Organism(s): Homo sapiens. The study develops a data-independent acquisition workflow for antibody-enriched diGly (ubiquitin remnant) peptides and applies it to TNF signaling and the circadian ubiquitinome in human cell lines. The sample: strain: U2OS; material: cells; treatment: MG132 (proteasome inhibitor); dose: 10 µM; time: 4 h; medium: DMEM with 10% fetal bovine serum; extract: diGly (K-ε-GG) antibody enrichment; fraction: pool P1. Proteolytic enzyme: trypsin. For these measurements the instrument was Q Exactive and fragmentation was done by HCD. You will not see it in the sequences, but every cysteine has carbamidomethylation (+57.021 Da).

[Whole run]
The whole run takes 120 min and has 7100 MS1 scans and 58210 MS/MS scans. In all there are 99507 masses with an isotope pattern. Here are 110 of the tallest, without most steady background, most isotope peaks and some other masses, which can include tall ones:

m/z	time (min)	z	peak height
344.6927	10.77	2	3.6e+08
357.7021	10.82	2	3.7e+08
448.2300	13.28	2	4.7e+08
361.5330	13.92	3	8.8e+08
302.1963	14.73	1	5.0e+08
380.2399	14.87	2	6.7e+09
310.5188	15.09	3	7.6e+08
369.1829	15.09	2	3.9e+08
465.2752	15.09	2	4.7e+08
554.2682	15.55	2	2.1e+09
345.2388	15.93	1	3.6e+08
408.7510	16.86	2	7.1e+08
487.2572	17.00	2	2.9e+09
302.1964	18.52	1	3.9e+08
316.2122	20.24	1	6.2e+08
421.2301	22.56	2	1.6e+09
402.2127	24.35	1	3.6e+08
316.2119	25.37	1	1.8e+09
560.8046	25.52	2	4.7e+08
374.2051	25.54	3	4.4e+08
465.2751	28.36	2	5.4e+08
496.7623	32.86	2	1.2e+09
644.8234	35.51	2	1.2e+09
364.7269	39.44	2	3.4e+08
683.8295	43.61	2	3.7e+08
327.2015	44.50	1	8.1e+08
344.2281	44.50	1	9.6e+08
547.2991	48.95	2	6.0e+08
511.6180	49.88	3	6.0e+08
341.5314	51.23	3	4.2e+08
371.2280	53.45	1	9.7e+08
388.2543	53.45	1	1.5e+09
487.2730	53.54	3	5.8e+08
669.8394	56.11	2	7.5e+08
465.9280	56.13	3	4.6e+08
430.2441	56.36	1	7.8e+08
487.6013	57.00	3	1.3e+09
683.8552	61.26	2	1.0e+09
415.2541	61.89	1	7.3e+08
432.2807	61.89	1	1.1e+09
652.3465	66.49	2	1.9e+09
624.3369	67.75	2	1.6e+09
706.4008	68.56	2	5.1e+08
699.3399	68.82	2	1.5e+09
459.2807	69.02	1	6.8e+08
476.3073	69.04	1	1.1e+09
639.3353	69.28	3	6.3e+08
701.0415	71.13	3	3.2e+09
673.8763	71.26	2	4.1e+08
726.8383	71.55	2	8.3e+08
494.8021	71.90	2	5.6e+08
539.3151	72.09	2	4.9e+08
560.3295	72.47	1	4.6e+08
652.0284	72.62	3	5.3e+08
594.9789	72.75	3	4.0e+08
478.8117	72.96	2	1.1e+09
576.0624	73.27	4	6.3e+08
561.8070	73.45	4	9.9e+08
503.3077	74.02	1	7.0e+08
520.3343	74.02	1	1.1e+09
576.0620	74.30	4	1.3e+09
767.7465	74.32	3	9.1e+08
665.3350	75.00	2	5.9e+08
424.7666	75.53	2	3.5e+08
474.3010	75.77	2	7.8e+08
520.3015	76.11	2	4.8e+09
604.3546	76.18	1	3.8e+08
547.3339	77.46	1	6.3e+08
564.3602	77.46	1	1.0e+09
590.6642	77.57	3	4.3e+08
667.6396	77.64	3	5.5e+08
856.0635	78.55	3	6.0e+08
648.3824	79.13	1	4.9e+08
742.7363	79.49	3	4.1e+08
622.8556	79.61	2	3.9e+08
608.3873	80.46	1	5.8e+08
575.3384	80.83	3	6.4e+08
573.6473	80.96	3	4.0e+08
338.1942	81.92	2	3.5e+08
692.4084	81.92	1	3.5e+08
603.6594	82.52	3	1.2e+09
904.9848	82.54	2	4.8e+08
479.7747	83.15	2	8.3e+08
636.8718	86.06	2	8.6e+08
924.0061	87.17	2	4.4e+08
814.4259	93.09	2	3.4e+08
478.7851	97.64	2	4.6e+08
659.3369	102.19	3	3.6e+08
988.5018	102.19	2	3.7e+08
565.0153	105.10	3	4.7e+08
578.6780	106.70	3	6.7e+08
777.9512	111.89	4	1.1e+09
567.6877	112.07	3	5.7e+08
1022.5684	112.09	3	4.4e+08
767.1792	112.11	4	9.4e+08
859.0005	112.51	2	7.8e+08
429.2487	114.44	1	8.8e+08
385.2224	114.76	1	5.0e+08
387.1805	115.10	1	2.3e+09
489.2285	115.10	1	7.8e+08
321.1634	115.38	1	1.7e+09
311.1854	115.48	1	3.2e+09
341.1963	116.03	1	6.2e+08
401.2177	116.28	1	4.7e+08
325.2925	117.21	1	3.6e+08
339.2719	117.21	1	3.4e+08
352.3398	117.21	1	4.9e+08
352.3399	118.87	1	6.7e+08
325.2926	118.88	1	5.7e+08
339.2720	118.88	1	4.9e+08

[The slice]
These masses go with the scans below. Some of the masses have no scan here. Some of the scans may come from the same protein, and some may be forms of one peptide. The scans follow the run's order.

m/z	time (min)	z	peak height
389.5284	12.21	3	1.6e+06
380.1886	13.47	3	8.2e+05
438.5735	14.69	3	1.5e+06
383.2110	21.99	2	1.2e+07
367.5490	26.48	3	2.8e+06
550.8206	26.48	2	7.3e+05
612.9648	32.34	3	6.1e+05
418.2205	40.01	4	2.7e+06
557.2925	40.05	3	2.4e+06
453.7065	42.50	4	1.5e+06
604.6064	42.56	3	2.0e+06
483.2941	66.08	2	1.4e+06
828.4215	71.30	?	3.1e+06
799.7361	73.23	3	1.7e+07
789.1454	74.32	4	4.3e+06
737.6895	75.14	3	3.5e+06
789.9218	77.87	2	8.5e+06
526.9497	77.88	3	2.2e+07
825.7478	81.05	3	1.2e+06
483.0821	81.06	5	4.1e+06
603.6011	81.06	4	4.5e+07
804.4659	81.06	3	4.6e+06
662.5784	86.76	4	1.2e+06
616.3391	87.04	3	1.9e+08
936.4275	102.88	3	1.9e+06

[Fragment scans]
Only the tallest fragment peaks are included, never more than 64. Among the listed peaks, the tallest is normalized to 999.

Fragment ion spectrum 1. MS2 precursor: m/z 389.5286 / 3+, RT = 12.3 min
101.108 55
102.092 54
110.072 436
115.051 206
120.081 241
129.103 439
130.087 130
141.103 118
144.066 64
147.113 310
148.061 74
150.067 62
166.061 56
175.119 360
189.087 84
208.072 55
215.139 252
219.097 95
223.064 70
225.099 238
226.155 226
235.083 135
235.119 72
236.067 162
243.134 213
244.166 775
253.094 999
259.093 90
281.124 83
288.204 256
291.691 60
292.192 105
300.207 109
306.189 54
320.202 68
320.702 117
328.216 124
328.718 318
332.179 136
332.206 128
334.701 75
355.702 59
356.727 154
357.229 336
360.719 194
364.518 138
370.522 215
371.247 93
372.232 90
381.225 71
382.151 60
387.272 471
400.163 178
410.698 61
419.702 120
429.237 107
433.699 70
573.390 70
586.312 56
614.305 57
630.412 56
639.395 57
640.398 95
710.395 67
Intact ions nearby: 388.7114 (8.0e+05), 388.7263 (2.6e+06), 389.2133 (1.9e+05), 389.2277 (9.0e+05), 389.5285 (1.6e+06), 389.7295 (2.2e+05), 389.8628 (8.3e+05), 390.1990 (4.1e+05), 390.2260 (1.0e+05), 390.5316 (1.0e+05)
Putative IDs:
  DHFGSK[+114.0429]HPK: 99%
From: Amyloid protein-binding protein 2 (APPBP2, Q92624)
Fragment assignments:
101.108 Imm-K
110.072 Imm-H
120.081 Imm-F
129.103 y1-H2O
130.087 y1-NH3
147.113 y1
225.099 a2
226.155 y2-H2O
235.083 b2-H2O
244.166 y2
253.094 b2
355.702 y5++
381.225 y3
382.151 b3-H2O
400.163 b3
710.395 y5

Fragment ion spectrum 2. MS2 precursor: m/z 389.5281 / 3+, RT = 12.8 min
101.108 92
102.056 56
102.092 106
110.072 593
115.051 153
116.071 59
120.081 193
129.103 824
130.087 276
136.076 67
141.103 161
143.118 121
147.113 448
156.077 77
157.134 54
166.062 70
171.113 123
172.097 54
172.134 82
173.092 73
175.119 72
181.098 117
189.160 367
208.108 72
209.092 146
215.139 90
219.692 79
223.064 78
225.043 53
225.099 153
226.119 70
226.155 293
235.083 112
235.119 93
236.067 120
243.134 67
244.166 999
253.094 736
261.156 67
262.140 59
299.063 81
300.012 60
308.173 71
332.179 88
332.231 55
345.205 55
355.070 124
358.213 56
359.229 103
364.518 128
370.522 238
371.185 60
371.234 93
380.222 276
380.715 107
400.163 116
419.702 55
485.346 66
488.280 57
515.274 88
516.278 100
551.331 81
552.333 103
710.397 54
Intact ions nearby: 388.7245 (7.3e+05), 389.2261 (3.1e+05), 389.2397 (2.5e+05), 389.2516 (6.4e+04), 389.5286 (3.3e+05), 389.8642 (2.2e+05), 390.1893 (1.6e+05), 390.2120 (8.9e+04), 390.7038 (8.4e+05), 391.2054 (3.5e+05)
Same precursor as scan 1. Shared peaks include scan 1's b2, b3, y1, y2 and y5.
Putative IDs:
  DHFGSK[+114.0429]HPK: 98%
From: Amyloid protein-binding protein 2 (APPBP2, Q92624)
Fragment assignments:
101.108 Imm-K
110.072 Imm-H
120.081 Imm-F
129.103 y1-H2O
130.087 y1-NH3
147.113 y1
225.099 a2
226.155 y2-H2O
235.083 b2-H2O
244.166 y2
253.094 b2
400.163 b3
710.397 y5

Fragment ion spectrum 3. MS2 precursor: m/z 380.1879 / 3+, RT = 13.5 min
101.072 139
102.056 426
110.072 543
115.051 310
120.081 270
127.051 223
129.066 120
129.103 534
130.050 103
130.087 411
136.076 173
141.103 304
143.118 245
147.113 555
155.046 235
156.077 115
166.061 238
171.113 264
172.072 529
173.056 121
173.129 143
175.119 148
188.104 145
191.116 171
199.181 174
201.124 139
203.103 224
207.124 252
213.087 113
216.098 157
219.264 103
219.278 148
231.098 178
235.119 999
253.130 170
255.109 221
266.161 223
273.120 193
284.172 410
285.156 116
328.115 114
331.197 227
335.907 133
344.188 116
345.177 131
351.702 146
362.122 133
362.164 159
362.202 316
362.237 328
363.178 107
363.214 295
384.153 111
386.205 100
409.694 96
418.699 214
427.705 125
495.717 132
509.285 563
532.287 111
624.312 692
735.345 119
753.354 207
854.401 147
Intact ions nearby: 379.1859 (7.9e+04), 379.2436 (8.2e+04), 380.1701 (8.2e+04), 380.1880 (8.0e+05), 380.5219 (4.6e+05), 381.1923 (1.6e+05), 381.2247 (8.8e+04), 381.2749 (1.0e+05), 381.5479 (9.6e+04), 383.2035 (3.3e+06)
Putative IDs:
  IGNTEDGAPHK: 99%
From: (E3-independent) E2 ubiquitin-conjugating enzyme (UBE2O, Q9C0C9)
Fragment assignments:
102.056 Imm-E
110.072 Imm-H
129.103 y1-H2O
130.087 y1-NH3
143.118 a2
147.113 y1
171.113 b2
191.116 y3++
255.109 int GNT-H2O
266.161 y2-H2O
273.120 int GNT
284.172 y2
285.156 b3
363.178 int GAPH
363.214 y3-H2O
386.205 b4
418.699 y8-H2O++
427.705 y8++
509.285 y5
624.312 y6
735.345 y7-H2O
753.354 y7
854.401 y8

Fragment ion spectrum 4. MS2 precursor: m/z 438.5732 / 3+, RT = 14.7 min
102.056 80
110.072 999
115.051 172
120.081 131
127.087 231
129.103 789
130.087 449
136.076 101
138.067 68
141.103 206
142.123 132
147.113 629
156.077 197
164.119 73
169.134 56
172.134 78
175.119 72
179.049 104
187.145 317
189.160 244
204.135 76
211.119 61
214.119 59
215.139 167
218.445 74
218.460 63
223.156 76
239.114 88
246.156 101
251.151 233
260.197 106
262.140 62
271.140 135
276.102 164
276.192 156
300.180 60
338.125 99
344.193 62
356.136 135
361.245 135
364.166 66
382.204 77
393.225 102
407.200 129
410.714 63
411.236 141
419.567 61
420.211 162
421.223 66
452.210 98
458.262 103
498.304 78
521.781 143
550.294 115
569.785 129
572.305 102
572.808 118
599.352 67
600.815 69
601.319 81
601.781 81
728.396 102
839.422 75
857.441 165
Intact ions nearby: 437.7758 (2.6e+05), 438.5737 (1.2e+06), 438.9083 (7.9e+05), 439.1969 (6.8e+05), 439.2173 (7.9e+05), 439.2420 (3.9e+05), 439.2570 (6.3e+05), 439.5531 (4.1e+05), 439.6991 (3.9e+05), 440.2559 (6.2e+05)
Putative IDs:
  LTK[+114.0429]EETHTIK: 99%
From: Zinc finger protein 287 (ZNF287, Q9HBT7)
Fragment assignments:
102.056 Imm-E
110.072 Imm-H
129.103 y1-H2O
130.087 y1-NH3
147.113 y1
187.145 a2
215.139 b2
260.197 y2
300.180 y5++
361.245 y3
498.304 y4
550.294 y8++
599.352 y5
600.815 y9++
601.319 y9++ 13C
728.396 y6
839.422 y7-H2O
857.441 y7

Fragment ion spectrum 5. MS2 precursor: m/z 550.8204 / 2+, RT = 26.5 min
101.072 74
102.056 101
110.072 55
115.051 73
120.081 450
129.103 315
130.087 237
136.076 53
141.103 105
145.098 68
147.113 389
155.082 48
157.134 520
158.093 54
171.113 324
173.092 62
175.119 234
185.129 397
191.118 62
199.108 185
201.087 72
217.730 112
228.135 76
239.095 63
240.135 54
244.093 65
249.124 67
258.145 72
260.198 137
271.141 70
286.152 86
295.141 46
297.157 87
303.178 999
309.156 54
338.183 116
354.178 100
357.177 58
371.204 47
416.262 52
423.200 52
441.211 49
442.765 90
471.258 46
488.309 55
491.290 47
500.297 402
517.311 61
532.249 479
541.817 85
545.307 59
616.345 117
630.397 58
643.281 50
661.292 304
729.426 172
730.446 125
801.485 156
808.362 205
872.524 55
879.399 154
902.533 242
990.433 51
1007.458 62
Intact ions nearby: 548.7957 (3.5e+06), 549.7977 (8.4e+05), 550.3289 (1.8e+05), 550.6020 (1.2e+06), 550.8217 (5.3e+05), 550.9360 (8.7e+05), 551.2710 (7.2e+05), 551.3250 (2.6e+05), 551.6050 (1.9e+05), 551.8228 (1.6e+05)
Putative IDs:
  TPTAK[+114.0429]EVLK: 99%
From: Mitochondrial import inner membrane translocase subunit Tim22 (TIMM22, Q9Y584)
Fragment assignments:
102.056 Imm-E
129.103 y1-H2O
130.087 y1-NH3
147.113 y1
171.113 a2
199.108 b2
260.198 y2
442.765 y7-H2O++
471.258 int K[+114.0429]EV
488.309 y4
491.290 y8-H2O++
500.297 y8++
541.817 parent-H2O++
730.446 y5
801.485 y6
902.533 y7

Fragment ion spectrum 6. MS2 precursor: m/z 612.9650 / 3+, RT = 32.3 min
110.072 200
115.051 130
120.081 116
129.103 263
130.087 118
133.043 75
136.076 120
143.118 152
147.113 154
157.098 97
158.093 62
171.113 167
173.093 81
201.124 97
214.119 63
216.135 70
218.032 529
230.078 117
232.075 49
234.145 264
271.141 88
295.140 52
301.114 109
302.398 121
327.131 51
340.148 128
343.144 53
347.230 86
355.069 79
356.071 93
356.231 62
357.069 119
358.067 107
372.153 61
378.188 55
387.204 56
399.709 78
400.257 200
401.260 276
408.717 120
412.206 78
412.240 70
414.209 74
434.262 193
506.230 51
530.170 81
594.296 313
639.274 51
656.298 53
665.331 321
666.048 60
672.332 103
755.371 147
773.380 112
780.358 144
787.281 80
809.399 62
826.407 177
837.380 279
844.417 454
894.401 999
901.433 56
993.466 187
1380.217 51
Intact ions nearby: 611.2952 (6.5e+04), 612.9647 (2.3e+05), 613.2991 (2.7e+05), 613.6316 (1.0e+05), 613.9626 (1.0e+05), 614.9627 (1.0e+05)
Putative IDs:
  LGSK[+114.0429]GDTAVGGDACSLSK: 99%
From: Synaptotagmin-like protein 3 (SYTL3, Q4VX76)
Fragment assignments:
115.051 int GG
129.103 y1-H2O
130.087 y1-NH3
133.043 Imm-C(cam)
143.118 a2
147.113 y1
157.098 int VG
171.113 b2
173.093 int TA
201.124 int SL
214.119 int VGG
216.135 y2-H2O
230.078 int GGD
232.075 int AC
234.145 y2
301.114 int GGDA
347.230 y3
378.188 b7-H2O++
434.262 y4
594.296 y5
665.331 y6
672.332 b6
755.371 b7-H2O
773.380 b7
780.358 y7
826.407 b8-H2O
837.380 y8
844.417 b8
894.401 y9
993.466 y10

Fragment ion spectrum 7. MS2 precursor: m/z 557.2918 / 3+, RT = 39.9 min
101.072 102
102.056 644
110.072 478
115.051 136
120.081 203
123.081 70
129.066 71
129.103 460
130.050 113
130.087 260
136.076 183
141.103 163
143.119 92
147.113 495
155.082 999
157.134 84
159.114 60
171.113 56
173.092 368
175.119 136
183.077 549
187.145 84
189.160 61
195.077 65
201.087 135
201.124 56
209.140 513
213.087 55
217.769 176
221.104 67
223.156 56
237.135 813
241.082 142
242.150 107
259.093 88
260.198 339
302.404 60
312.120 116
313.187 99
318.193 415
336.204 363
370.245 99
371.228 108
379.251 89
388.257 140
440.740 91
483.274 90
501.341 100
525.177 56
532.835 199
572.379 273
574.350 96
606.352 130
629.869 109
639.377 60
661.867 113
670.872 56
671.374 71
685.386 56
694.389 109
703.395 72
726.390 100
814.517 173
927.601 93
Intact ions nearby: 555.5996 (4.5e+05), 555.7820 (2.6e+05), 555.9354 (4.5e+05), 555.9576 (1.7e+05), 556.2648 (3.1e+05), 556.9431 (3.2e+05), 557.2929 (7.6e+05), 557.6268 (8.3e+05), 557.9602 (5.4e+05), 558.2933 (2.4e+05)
Putative IDs:
  EAEEM[+15.9949]HIK[+114.0429]AIQIK: 99%
From: Amyloid protein-binding protein 2 (APPBP2, Q92624)
Fragment assignments:
101.072 Imm-Q
102.056 a1
110.072 Imm-H
129.103 y1-H2O
130.087 y1-NH3
147.113 y1
173.092 a2
183.077 b2-H2O
201.087 b2
241.082 int EE-H2O
242.150 int IQ
259.093 int EE
260.198 y2
312.120 b3-H2O
313.187 int AIQ
370.245 y3-H2O
371.228 y3-NH3
388.257 y3
501.341 y4
532.835 y8++
572.379 y5
574.350 y9-CH4SO++
606.352 y9++
661.867 y10-H2O++
670.872 y10++
671.374 y10++ 13C
726.390 y11-H2O++
814.517 y6
927.601 y7

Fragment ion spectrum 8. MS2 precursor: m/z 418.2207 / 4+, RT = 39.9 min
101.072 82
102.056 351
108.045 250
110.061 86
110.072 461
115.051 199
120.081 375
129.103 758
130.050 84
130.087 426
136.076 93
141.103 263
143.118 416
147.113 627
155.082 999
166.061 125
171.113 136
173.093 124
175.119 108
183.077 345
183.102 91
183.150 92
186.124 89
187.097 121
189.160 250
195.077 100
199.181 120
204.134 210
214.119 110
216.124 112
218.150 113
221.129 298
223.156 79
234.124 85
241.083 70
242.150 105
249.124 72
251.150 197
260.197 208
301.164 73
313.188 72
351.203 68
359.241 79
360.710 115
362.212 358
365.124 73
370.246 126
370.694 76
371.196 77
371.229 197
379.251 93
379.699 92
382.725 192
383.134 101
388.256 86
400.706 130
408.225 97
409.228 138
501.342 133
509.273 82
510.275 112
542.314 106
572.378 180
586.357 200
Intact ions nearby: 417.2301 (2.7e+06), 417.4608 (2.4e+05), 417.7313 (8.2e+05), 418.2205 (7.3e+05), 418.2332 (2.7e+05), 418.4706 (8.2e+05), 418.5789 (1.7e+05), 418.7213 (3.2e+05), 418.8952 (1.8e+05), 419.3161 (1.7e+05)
Same neutral mass as scan 7, in a different charge state and at about the same time. Shared peaks include scan 7's y1, y2, y3, y4 and y5.
Putative IDs:
  EAEEM[+15.9949]HIK[+114.0429]AIQIK: 90%
From: Amyloid protein-binding protein 2 (APPBP2, Q92624)
Fragment assignments:
101.072 Imm-Q
102.056 a1
110.072 Imm-H
129.103 y1-H2O
130.087 y1-NH3
147.113 y1
173.093 a2
183.077 b2-H2O
260.197 y2
313.188 int AIQ
370.246 y3-H2O
371.229 y3-NH3
388.256 y3
501.342 y4
572.378 y5

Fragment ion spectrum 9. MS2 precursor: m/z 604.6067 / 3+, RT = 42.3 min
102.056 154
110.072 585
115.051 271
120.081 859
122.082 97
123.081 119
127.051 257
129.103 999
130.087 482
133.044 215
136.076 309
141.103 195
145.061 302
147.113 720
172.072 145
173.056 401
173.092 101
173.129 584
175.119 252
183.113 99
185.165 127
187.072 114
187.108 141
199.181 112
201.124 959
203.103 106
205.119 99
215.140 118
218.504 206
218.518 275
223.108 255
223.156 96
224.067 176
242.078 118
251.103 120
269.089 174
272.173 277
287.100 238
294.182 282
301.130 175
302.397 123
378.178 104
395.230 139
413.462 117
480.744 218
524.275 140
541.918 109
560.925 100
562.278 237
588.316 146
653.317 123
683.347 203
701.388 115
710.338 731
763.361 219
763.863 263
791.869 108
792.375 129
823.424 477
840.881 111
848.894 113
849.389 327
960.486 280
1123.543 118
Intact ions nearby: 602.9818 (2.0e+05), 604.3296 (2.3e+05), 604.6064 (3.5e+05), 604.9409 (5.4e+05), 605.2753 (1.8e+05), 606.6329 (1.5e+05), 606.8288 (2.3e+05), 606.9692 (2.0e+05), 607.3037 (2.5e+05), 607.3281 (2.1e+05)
Putative IDs:
  N[+0.9840]GNCK[+114.0429]YHLGEETFK: 75%
  NGN[+0.9840]CK[+114.0429]YHLGEETFK: 15%
From: Amyloid protein-binding protein 2 (APPBP2, Q92624)
Fragment assignments, assuming the first:
102.056 Imm-E
110.072 Imm-H
120.081 Imm-F
129.103 y1-H2O
130.087 y1-NH3
133.044 Imm-C(cam)
136.076 Imm-Y
145.061 a2
147.113 y1
172.072 int GN
173.056 b2
187.072 int GE
269.089 b3-H2O
287.100 b3
294.182 y2
301.130 int YH
395.230 y3
480.744 y8++
524.275 y4
562.278 y9++
653.317 y5
683.347 y10++
710.338 y6
763.361 y11++
763.863 y11++ 13C
823.424 y7
848.894 y13++
960.486 y8
1123.543 y9

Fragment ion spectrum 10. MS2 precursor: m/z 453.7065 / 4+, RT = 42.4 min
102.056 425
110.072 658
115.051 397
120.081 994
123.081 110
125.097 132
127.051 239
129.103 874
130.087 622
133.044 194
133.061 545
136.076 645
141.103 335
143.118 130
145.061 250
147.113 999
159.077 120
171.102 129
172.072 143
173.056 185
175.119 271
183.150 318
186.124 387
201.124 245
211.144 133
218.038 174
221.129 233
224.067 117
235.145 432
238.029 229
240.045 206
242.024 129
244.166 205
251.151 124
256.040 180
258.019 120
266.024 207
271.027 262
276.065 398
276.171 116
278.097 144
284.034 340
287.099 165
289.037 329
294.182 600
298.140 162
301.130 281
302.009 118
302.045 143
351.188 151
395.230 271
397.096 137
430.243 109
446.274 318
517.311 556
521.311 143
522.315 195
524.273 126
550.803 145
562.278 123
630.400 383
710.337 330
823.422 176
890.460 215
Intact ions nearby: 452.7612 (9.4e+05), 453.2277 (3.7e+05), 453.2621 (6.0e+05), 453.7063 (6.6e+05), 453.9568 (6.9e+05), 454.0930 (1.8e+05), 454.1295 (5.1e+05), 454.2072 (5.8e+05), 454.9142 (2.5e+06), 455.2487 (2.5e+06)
Putative IDs:
  N[+0.9840]GNCK[+114.0429]YHLGEETFK: 70%
  NGN[+0.9840]CK[+114.0429]YHLGEETFK: 15%
From: Amyloid protein-binding protein 2 (APPBP2, Q92624)
Fragment assignments, assuming the first:
102.056 Imm-E
110.072 Imm-H
120.081 Imm-F
129.103 y1-H2O
130.087 y1-NH3
133.044 Imm-C(cam)
136.076 Imm-Y
145.061 a2
147.113 y1
173.056 b2
276.171 y2-H2O
287.099 b3
294.182 y2
395.230 y3
524.273 y4
562.278 y9++
710.337 y6
823.422 y7

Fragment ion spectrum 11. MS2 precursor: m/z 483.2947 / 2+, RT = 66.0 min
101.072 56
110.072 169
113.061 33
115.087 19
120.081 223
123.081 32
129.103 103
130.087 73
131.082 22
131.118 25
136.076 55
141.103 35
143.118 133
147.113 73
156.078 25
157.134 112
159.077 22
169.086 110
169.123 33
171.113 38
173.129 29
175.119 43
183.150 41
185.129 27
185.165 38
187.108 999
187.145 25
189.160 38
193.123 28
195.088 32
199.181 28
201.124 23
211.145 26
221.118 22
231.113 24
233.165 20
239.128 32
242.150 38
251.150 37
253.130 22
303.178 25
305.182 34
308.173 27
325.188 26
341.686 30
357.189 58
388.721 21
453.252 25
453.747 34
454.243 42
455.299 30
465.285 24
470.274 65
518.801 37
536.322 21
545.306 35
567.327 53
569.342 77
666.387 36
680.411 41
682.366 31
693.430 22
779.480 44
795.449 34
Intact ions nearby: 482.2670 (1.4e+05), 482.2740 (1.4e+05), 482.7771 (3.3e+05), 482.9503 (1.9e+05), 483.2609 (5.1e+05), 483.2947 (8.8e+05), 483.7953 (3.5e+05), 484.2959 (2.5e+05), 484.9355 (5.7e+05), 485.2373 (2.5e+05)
Putative IDs: unidentified

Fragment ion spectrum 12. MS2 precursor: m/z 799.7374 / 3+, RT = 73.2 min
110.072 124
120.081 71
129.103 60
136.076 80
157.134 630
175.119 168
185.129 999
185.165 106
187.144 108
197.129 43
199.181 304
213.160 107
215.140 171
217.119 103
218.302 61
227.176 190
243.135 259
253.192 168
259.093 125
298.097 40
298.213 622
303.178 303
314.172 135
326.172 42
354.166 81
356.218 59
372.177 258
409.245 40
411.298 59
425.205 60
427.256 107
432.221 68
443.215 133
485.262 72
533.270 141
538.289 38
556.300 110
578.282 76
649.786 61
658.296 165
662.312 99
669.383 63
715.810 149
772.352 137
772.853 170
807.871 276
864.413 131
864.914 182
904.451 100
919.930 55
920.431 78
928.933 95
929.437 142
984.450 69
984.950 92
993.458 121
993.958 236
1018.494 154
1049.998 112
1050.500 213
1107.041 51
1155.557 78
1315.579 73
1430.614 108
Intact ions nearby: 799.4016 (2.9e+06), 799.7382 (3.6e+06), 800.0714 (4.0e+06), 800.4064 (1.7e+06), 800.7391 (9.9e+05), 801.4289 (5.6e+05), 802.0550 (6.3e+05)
Putative IDs:
  ALILEEIAIDCHNK[+114.0429]ETEQR selected as M+1: 99%
From: Amyloid protein-binding protein 2 (APPBP2, Q92624)
Fragment assignments:
110.072 Imm-H
157.134 a2
175.119 y1
185.129 b2
199.181 int LI-CO
215.140 int LE-CO
227.176 int LI
243.135 int LE
259.093 int EE
298.097 int CH
298.213 b3
303.178 y2
314.172 int EIA
354.166 int LEE-H2O
356.218 int ILE
372.177 int LEE
411.298 b4
427.256 int EIAI
432.221 y3
443.215 int EEIA
485.262 int ILEE
533.270 y4
578.282 y8++
649.786 y9-NH3++
658.296 y9++
662.312 y5
669.383 b6
715.810 y10++
772.352 y11++
772.853 y11++ 13C
807.871 y12++
864.413 y13++
864.914 y13++ 13C
904.451 y6
919.930 y14-H2O++
920.431 y14-H2O++ 13C
928.933 y14++
929.437 y14++ 13C
984.450 y15-H2O++
984.950 y15-NH3++
993.458 y15++
993.958 y15++ 13C
1018.494 y7
1049.998 y16++
1050.500 y16++ 13C
1155.557 y8
1315.579 y9
1430.614 y10

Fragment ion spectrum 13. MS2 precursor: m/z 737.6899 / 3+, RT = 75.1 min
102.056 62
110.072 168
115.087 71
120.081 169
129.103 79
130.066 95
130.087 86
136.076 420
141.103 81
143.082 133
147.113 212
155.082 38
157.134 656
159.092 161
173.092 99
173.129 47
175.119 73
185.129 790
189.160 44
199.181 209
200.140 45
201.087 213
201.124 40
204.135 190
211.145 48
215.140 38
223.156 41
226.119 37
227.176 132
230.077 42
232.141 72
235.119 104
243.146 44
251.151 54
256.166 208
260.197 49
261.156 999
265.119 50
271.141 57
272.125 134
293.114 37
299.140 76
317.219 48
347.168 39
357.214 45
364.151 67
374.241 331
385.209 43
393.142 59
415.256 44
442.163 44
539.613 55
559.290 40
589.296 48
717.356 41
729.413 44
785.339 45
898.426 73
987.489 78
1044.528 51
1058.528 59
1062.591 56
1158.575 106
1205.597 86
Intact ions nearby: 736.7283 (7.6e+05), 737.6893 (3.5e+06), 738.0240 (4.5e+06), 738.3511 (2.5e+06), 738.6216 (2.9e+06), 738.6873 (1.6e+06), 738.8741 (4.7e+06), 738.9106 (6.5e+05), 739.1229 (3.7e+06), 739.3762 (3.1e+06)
Putative IDs: no reliable match

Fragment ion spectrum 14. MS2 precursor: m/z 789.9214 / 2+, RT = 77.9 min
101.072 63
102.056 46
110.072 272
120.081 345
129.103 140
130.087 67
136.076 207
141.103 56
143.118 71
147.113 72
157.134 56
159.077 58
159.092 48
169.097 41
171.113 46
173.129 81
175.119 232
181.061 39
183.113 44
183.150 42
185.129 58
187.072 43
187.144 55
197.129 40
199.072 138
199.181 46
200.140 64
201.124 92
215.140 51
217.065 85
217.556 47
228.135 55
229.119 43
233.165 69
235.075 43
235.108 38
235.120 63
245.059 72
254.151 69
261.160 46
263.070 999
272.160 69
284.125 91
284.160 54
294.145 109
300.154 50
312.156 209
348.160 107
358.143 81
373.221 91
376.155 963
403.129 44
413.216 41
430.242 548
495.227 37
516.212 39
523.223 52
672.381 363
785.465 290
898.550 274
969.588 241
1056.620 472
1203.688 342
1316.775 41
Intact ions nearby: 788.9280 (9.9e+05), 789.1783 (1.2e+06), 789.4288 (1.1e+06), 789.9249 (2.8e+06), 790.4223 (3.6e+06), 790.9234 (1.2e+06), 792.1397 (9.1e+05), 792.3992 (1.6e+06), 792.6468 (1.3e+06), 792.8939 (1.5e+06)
Putative IDs:
  M[+15.9949]DLFSALIK[+114.0429]GPTR: 99%
From: (E3-independent) E2 ubiquitin-conjugating enzyme (UBE2O, Q9C0C9)
Fragment assignments:
120.081 Imm-F
157.134 int AL-CO
159.077 int SA
175.119 y1
185.129 int AL
199.072 b2-CH4SO
201.124 int DL-CO
229.119 int DL
233.165 int LF-CO
235.075 a2
235.108 int FS
245.059 b2-H2O
254.151 int SAL-H2O
261.160 int LF
263.070 b2
272.160 int SAL
312.156 b3-CH4SO
348.160 a3
358.143 b3-H2O
373.221 y3
376.155 b3
413.216 y4-NH3
430.242 y4
495.227 a4
523.223 b4
672.381 y5
785.465 y6
898.550 y7
969.588 y8
1056.620 y9
1203.688 y10
1316.775 y11

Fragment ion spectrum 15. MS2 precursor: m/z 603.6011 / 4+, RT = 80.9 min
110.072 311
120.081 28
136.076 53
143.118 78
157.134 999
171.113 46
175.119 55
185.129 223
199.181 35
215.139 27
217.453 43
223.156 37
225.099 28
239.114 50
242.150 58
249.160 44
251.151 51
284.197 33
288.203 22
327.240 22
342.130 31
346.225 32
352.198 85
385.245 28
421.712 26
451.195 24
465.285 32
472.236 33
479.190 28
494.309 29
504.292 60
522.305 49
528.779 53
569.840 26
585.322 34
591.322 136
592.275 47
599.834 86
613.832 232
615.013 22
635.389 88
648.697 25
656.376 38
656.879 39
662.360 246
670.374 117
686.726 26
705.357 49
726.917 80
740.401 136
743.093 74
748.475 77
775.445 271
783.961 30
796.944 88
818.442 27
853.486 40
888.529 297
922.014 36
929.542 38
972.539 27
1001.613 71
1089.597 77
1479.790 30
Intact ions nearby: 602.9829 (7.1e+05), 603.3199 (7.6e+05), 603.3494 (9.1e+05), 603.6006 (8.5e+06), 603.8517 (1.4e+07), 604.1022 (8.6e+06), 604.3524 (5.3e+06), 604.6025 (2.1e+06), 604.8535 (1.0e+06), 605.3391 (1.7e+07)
Putative IDs:
  AIGIITHILPEDHLLLASSK[+114.0429]R: 99%
From: Amyloid protein-binding protein 2 (APPBP2, Q92624)
Fragment assignments:
110.072 Imm-H
143.118 int IG-CO
157.134 a2
171.113 int IG
175.119 y1
185.129 b2
215.139 int IT
223.156 int HI-CO
239.114 int TH
242.150 b3
251.151 int HI
284.197 int IGI
342.130 int PED
352.198 int ITH
385.245 int GIIT
465.285 int IITH
479.190 int PEDH
504.292 y3
569.840 y9++
591.322 y4
592.275 int PEDHL
615.013 y15+++
648.697 y16+++
662.360 y5
705.357 int PEDHLL
740.401 y12++
743.093 y19+++
775.445 y6
796.944 y13++
853.486 y14++
888.529 y7
922.014 y15++
972.539 y16++
1001.613 y8
1479.790 y12

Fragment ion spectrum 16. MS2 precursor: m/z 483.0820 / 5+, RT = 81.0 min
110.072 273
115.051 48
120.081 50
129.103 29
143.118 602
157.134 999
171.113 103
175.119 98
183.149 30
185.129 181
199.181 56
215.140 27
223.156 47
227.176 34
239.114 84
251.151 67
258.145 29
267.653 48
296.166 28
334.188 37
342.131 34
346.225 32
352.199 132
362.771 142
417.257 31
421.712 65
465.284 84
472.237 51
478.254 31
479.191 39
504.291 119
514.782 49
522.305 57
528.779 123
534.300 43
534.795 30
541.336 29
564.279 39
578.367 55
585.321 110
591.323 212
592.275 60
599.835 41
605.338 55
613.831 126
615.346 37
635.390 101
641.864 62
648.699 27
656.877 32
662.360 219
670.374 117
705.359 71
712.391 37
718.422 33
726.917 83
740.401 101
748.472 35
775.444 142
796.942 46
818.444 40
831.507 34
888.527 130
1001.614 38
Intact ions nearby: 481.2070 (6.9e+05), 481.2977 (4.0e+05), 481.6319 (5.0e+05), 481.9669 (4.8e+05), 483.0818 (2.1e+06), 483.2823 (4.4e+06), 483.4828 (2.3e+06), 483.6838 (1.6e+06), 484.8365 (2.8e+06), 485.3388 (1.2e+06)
Same neutral mass as scan 15, in a different charge state and at about the same time. The peaks in common include scan 15's y4, y5, y6, y7, y8, y12++, y13++ and y16+++.
Putative IDs:
  AIGIITHILPEDHLLLASSK[+114.0429]R: 99%
From: Amyloid protein-binding protein 2 (APPBP2, Q92624)
Fragment assignments:
110.072 Imm-H
143.118 int IG-CO
157.134 a2
171.113 int IG
175.119 y1
185.129 b2
199.181 int II-CO
215.140 int IT
223.156 int HI-CO
227.176 int II
239.114 int TH
251.151 int HI
296.166 y4++
334.188 int ITH-H2O
342.131 int PED
352.199 int ITH
417.257 y2
465.284 int IITH
479.191 int PEDH
504.291 y3
591.323 y4
592.275 int PEDHL
648.699 y16+++
662.360 y5
705.359 int PEDHLL
740.401 y12++
775.444 y6
796.942 y13++
888.527 y7
1001.614 y8

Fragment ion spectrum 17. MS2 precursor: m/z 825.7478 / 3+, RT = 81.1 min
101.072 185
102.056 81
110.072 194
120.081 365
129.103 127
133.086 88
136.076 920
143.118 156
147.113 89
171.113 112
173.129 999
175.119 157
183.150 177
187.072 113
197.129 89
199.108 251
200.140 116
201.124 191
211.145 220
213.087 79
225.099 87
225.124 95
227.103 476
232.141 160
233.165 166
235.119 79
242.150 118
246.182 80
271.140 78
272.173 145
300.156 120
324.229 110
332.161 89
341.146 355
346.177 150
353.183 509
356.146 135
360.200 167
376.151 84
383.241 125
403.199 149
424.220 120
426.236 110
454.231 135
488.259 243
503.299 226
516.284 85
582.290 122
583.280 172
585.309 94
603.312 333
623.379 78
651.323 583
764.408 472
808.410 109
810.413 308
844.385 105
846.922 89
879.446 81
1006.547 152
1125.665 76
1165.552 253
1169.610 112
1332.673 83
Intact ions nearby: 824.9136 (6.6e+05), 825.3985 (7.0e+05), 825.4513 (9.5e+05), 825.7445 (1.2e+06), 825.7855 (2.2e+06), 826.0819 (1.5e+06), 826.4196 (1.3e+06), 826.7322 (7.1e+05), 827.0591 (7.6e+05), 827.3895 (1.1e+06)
Putative IDs:
  SLPENIQFDVYYK[+114.0429]LYQQGR: 99%
From: Amyloid protein-binding protein 2 (APPBP2, Q92624)
Fragment assignments:
101.072 Imm-Q
102.056 Imm-E
120.081 Imm-F
136.076 Imm-Y
173.129 a2
175.119 y1
201.124 b2
232.141 y2
341.146 int PEN
360.200 y3
454.231 int LPEN
488.259 y4
582.290 int PENIQ
585.309 y8++
651.323 y5
764.408 y6
1006.547 y7
1169.610 y8
1332.673 y9

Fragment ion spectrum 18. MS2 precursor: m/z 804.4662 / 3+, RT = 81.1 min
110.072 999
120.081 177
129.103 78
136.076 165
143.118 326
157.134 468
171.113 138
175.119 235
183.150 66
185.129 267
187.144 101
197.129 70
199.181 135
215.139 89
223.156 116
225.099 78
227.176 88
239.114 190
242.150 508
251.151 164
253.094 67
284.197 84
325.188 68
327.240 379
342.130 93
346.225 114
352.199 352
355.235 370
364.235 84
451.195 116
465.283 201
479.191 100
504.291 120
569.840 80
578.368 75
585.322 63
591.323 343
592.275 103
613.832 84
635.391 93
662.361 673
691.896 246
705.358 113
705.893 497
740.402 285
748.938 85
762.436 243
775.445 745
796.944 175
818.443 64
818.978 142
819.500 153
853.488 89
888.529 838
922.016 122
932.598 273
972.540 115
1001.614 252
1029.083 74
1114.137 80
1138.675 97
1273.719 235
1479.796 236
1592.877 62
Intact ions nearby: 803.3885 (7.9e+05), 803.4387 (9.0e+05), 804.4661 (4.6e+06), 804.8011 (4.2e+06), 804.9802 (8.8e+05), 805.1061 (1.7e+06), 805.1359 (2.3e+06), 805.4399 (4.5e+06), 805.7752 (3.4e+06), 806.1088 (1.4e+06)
Same neutral mass as scan 15, in a different charge state and at about the same time. The peaks in common include scan 15's y8, y9++, y12, y12++, y13++, y14++, y15++ and y16++.
Putative IDs:
  AIGIITHILPEDHLLLASSK[+114.0429]R: 99%
From: Amyloid protein-binding protein 2 (APPBP2, Q92624)
Fragment assignments:
110.072 Imm-H
143.118 int IG-CO
157.134 a2
171.113 int IG
175.119 y1
185.129 b2
187.144 int IT-CO
197.129 int IT-H2O
199.181 int II-CO
215.139 int IT
223.156 int HI-CO
225.099 int DH-CO
227.176 int II
239.114 int TH
242.150 b3
251.151 int HI
253.094 int DH
284.197 int IGI
327.240 a4
342.130 int PED
352.199 int ITH
355.235 b4
364.235 int HIL
465.283 int IITH
479.191 int PEDH
504.291 y3
569.840 y9++
591.323 y4
592.275 int PEDHL
662.361 y5
705.358 int PEDHLL
705.893 b13++
740.402 y12++
762.436 b14++
775.445 y6
796.944 y13++
818.978 b15++
853.488 y14++
888.529 y7
922.016 y15++
932.598 b9
972.540 y16++
1001.614 y8
1029.083 y17++
1114.137 y19++
1138.675 y9
1273.719 b12
1479.796 y12
1592.877 y13

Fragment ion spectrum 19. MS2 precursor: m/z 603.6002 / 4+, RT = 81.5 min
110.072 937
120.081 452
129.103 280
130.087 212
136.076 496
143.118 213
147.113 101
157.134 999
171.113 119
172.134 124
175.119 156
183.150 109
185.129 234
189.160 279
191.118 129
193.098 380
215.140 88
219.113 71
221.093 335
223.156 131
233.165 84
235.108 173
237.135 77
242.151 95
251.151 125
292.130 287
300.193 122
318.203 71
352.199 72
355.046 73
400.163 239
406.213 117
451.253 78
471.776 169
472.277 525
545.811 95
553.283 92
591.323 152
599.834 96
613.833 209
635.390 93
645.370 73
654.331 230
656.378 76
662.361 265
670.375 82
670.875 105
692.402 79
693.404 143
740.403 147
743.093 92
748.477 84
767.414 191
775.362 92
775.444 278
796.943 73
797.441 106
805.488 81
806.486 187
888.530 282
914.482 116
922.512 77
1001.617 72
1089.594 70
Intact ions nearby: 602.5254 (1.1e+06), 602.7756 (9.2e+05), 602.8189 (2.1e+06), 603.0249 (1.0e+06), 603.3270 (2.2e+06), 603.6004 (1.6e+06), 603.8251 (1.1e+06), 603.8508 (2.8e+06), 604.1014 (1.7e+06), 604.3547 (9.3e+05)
The same neutral mass as scan 16, in a different charge state and at about the same time. The peaks in common include scan 16's y1, y4, y5, y6, y7, y8, y12++ and y13++.
Putative IDs:
  AIGIITHILPEDHLLLASSK[+114.0429]R: 99%
From: Amyloid protein-binding protein 2 (APPBP2, Q92624)
Fragment assignments:
110.072 Imm-H
157.134 a2
175.119 y1
185.129 b2
242.151 b3
352.199 int ITH
591.323 y4
662.361 y5
740.403 y12++
743.093 y19+++
775.444 y6
796.943 y13++
797.441 y13++ 13C
888.530 y7
1001.617 y8

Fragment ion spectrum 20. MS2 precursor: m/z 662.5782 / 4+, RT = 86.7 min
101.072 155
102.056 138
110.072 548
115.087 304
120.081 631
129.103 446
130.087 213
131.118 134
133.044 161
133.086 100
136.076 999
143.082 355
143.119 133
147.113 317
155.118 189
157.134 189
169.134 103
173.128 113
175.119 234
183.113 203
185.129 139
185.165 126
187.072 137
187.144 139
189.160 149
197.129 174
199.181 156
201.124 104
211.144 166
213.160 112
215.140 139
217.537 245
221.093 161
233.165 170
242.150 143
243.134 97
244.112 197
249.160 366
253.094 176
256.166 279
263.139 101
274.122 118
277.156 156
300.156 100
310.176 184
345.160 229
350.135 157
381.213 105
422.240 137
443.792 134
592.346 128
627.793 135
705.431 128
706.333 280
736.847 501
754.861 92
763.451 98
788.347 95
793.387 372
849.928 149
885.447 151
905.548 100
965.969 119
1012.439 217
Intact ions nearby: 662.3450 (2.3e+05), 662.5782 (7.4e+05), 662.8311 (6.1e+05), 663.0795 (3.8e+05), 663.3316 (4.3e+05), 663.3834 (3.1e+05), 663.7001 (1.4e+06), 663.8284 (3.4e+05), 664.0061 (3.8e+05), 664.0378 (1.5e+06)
Putative IDs:
  AALYGELCALLFAK[+114.0429]SHYDEAYK: 99%
From: Amyloid protein-binding protein 2 (APPBP2, Q92624)
Fragment assignments:
102.056 Imm-E
110.072 Imm-H
115.087 a2
120.081 Imm-F
129.103 y1-H2O
130.087 y1-NH3
133.044 Imm-C(cam)
136.076 Imm-Y
143.082 b2
147.113 y1
157.134 int AL-CO
185.129 int AL
187.072 int GE
215.140 int EL-CO
221.093 int YG
243.134 int EL
249.160 int LY-CO
256.166 b3
274.122 int LC
277.156 int LY
300.156 int GEL
310.176 y2
345.160 int LCA
350.135 int YGE
381.213 y3
627.793 y9++
736.847 y11++
788.347 y6
793.387 y12++
849.928 y13++
885.447 y14++
1012.439 y8

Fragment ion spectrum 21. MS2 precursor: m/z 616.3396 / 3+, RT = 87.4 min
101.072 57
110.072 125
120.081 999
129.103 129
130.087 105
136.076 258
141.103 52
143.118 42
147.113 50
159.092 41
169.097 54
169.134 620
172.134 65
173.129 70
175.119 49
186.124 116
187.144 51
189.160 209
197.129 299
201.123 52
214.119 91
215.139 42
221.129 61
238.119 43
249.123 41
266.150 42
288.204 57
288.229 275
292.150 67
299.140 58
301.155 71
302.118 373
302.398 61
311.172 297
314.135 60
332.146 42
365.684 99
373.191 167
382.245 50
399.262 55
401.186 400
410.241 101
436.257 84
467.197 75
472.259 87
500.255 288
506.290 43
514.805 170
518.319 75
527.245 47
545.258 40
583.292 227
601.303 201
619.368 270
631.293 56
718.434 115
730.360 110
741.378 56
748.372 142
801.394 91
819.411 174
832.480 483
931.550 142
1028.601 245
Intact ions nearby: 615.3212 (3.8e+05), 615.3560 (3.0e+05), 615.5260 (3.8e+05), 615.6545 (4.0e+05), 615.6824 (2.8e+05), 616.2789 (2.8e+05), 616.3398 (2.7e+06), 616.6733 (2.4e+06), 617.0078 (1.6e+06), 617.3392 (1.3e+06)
Putative IDs: unassigned

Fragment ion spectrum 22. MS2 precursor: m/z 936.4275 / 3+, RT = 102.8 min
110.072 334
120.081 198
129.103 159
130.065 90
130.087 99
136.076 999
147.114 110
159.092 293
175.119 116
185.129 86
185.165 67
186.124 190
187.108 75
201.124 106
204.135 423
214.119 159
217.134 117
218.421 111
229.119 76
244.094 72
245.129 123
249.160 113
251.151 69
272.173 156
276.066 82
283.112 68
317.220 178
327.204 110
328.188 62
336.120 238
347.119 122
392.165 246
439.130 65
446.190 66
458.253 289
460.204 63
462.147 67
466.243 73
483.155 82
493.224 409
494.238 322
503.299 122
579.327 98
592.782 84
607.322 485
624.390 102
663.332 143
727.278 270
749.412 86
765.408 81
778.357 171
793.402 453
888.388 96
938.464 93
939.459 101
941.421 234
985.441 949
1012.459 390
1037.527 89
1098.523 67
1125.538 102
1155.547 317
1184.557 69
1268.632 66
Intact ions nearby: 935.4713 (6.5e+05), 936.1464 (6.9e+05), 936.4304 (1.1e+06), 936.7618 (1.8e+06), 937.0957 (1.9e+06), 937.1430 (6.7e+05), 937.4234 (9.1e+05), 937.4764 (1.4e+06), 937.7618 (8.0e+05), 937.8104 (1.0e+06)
Putative IDs:
  DLQHIWPFM[+15.9949]YGDYIAYDCWLGK: 99%
From: (E3-independent) E2 ubiquitin-conjugating enzyme (UBE2O, Q9C0C9)
Fragment assignments:
110.072 Imm-H
120.081 Imm-F
129.103 y1-H2O
130.087 y1-NH3
136.076 Imm-Y
147.114 y1
159.092 Imm-W
185.129 int IA
186.124 y2-H2O
187.108 y2-NH3
201.124 a2
204.135 y2
217.134 int PF-CO
229.119 b2
245.129 int PF
251.151 int HI
276.066 int DC
317.220 y3
336.120 int YGD
347.119 int CW
392.165 int PFM[+15.9949]
439.130 int YDC
460.204 int CWL
462.147 int DCW
466.243 a4
483.155 int M[+15.9949]YGD
494.238 b4
503.299 y4
579.327 a5
592.782 b9++
607.322 b5
663.332 y5
727.278 int PFM[+15.9949]YGD
765.408 a6
778.357 y6
793.402 b6
941.421 y7
1012.459 y8
1037.527 b8
1125.538 y9
1184.557 b9

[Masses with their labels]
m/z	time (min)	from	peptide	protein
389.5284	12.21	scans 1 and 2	DHFGSK[+114.0429]HPK	APPBP2
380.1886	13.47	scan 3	IGNTEDGAPHK	UBE2O
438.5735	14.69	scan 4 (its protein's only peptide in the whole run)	LTK[+114.0429]EETHTIK	ZNF287 (rests on one peptide)
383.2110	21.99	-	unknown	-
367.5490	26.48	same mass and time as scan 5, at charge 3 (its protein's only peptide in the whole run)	TPTAK[+114.0429]EVLK	TIMM22 (rests on one peptide)
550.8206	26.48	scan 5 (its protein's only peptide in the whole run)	TPTAK[+114.0429]EVLK	TIMM22 (rests on one peptide)
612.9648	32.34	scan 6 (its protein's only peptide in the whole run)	LGSK[+114.0429]GDTAVGGDACSLSK	SYTL3 (rests on one peptide)
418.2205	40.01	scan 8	EAEEM[+15.9949]HIK[+114.0429]AIQIK	APPBP2
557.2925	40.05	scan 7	EAEEM[+15.9949]HIK[+114.0429]AIQIK	APPBP2
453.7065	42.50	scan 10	N[+0.9840]GNCK[+114.0429]YHLGEETFK (uncertain)	APPBP2
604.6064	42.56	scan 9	N[+0.9840]GNCK[+114.0429]YHLGEETFK (uncertain)	APPBP2
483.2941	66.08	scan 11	unknown	-
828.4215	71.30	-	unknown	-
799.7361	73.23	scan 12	ALILEEIAIDCHNK[+114.0429]ETEQR selected as M+1	APPBP2
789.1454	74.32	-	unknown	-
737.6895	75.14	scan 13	unknown	-
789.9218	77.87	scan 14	M[+15.9949]DLFSALIK[+114.0429]GPTR	UBE2O
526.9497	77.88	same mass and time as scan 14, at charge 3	M[+15.9949]DLFSALIK[+114.0429]GPTR	UBE2O
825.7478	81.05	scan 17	SLPENIQFDVYYK[+114.0429]LYQQGR	APPBP2
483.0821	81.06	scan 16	AIGIITHILPEDHLLLASSK[+114.0429]R	APPBP2
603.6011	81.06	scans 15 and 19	AIGIITHILPEDHLLLASSK[+114.0429]R	APPBP2
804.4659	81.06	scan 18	AIGIITHILPEDHLLLASSK[+114.0429]R	APPBP2
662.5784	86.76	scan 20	AALYGELCALLFAK[+114.0429]SHYDEAYK	APPBP2
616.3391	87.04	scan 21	unknown	-
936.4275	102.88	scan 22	DLQHIWPFM[+15.9949]YGDYIAYDCWLGK	UBE2O

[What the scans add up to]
- Scans 1, 2, 7, 8, 9, 10, 12, 15, 16, 17, 18, 19 and 20: 7 peptides of Amyloid protein-binding protein 2 (APPBP2, Q92624). These scans cover residues 34-52, 174-187, 206-227, 278-286, 360-380, 383-401 and 447-459 of its 585 residues.
- Scans 3, 14 and 22: 3 peptides of (E3-independent) E2 ubiquitin-conjugating enzyme (UBE2O, Q9C0C9). These scans cover residues 191-212, 662-672 and 982-994 of its 1292 residues.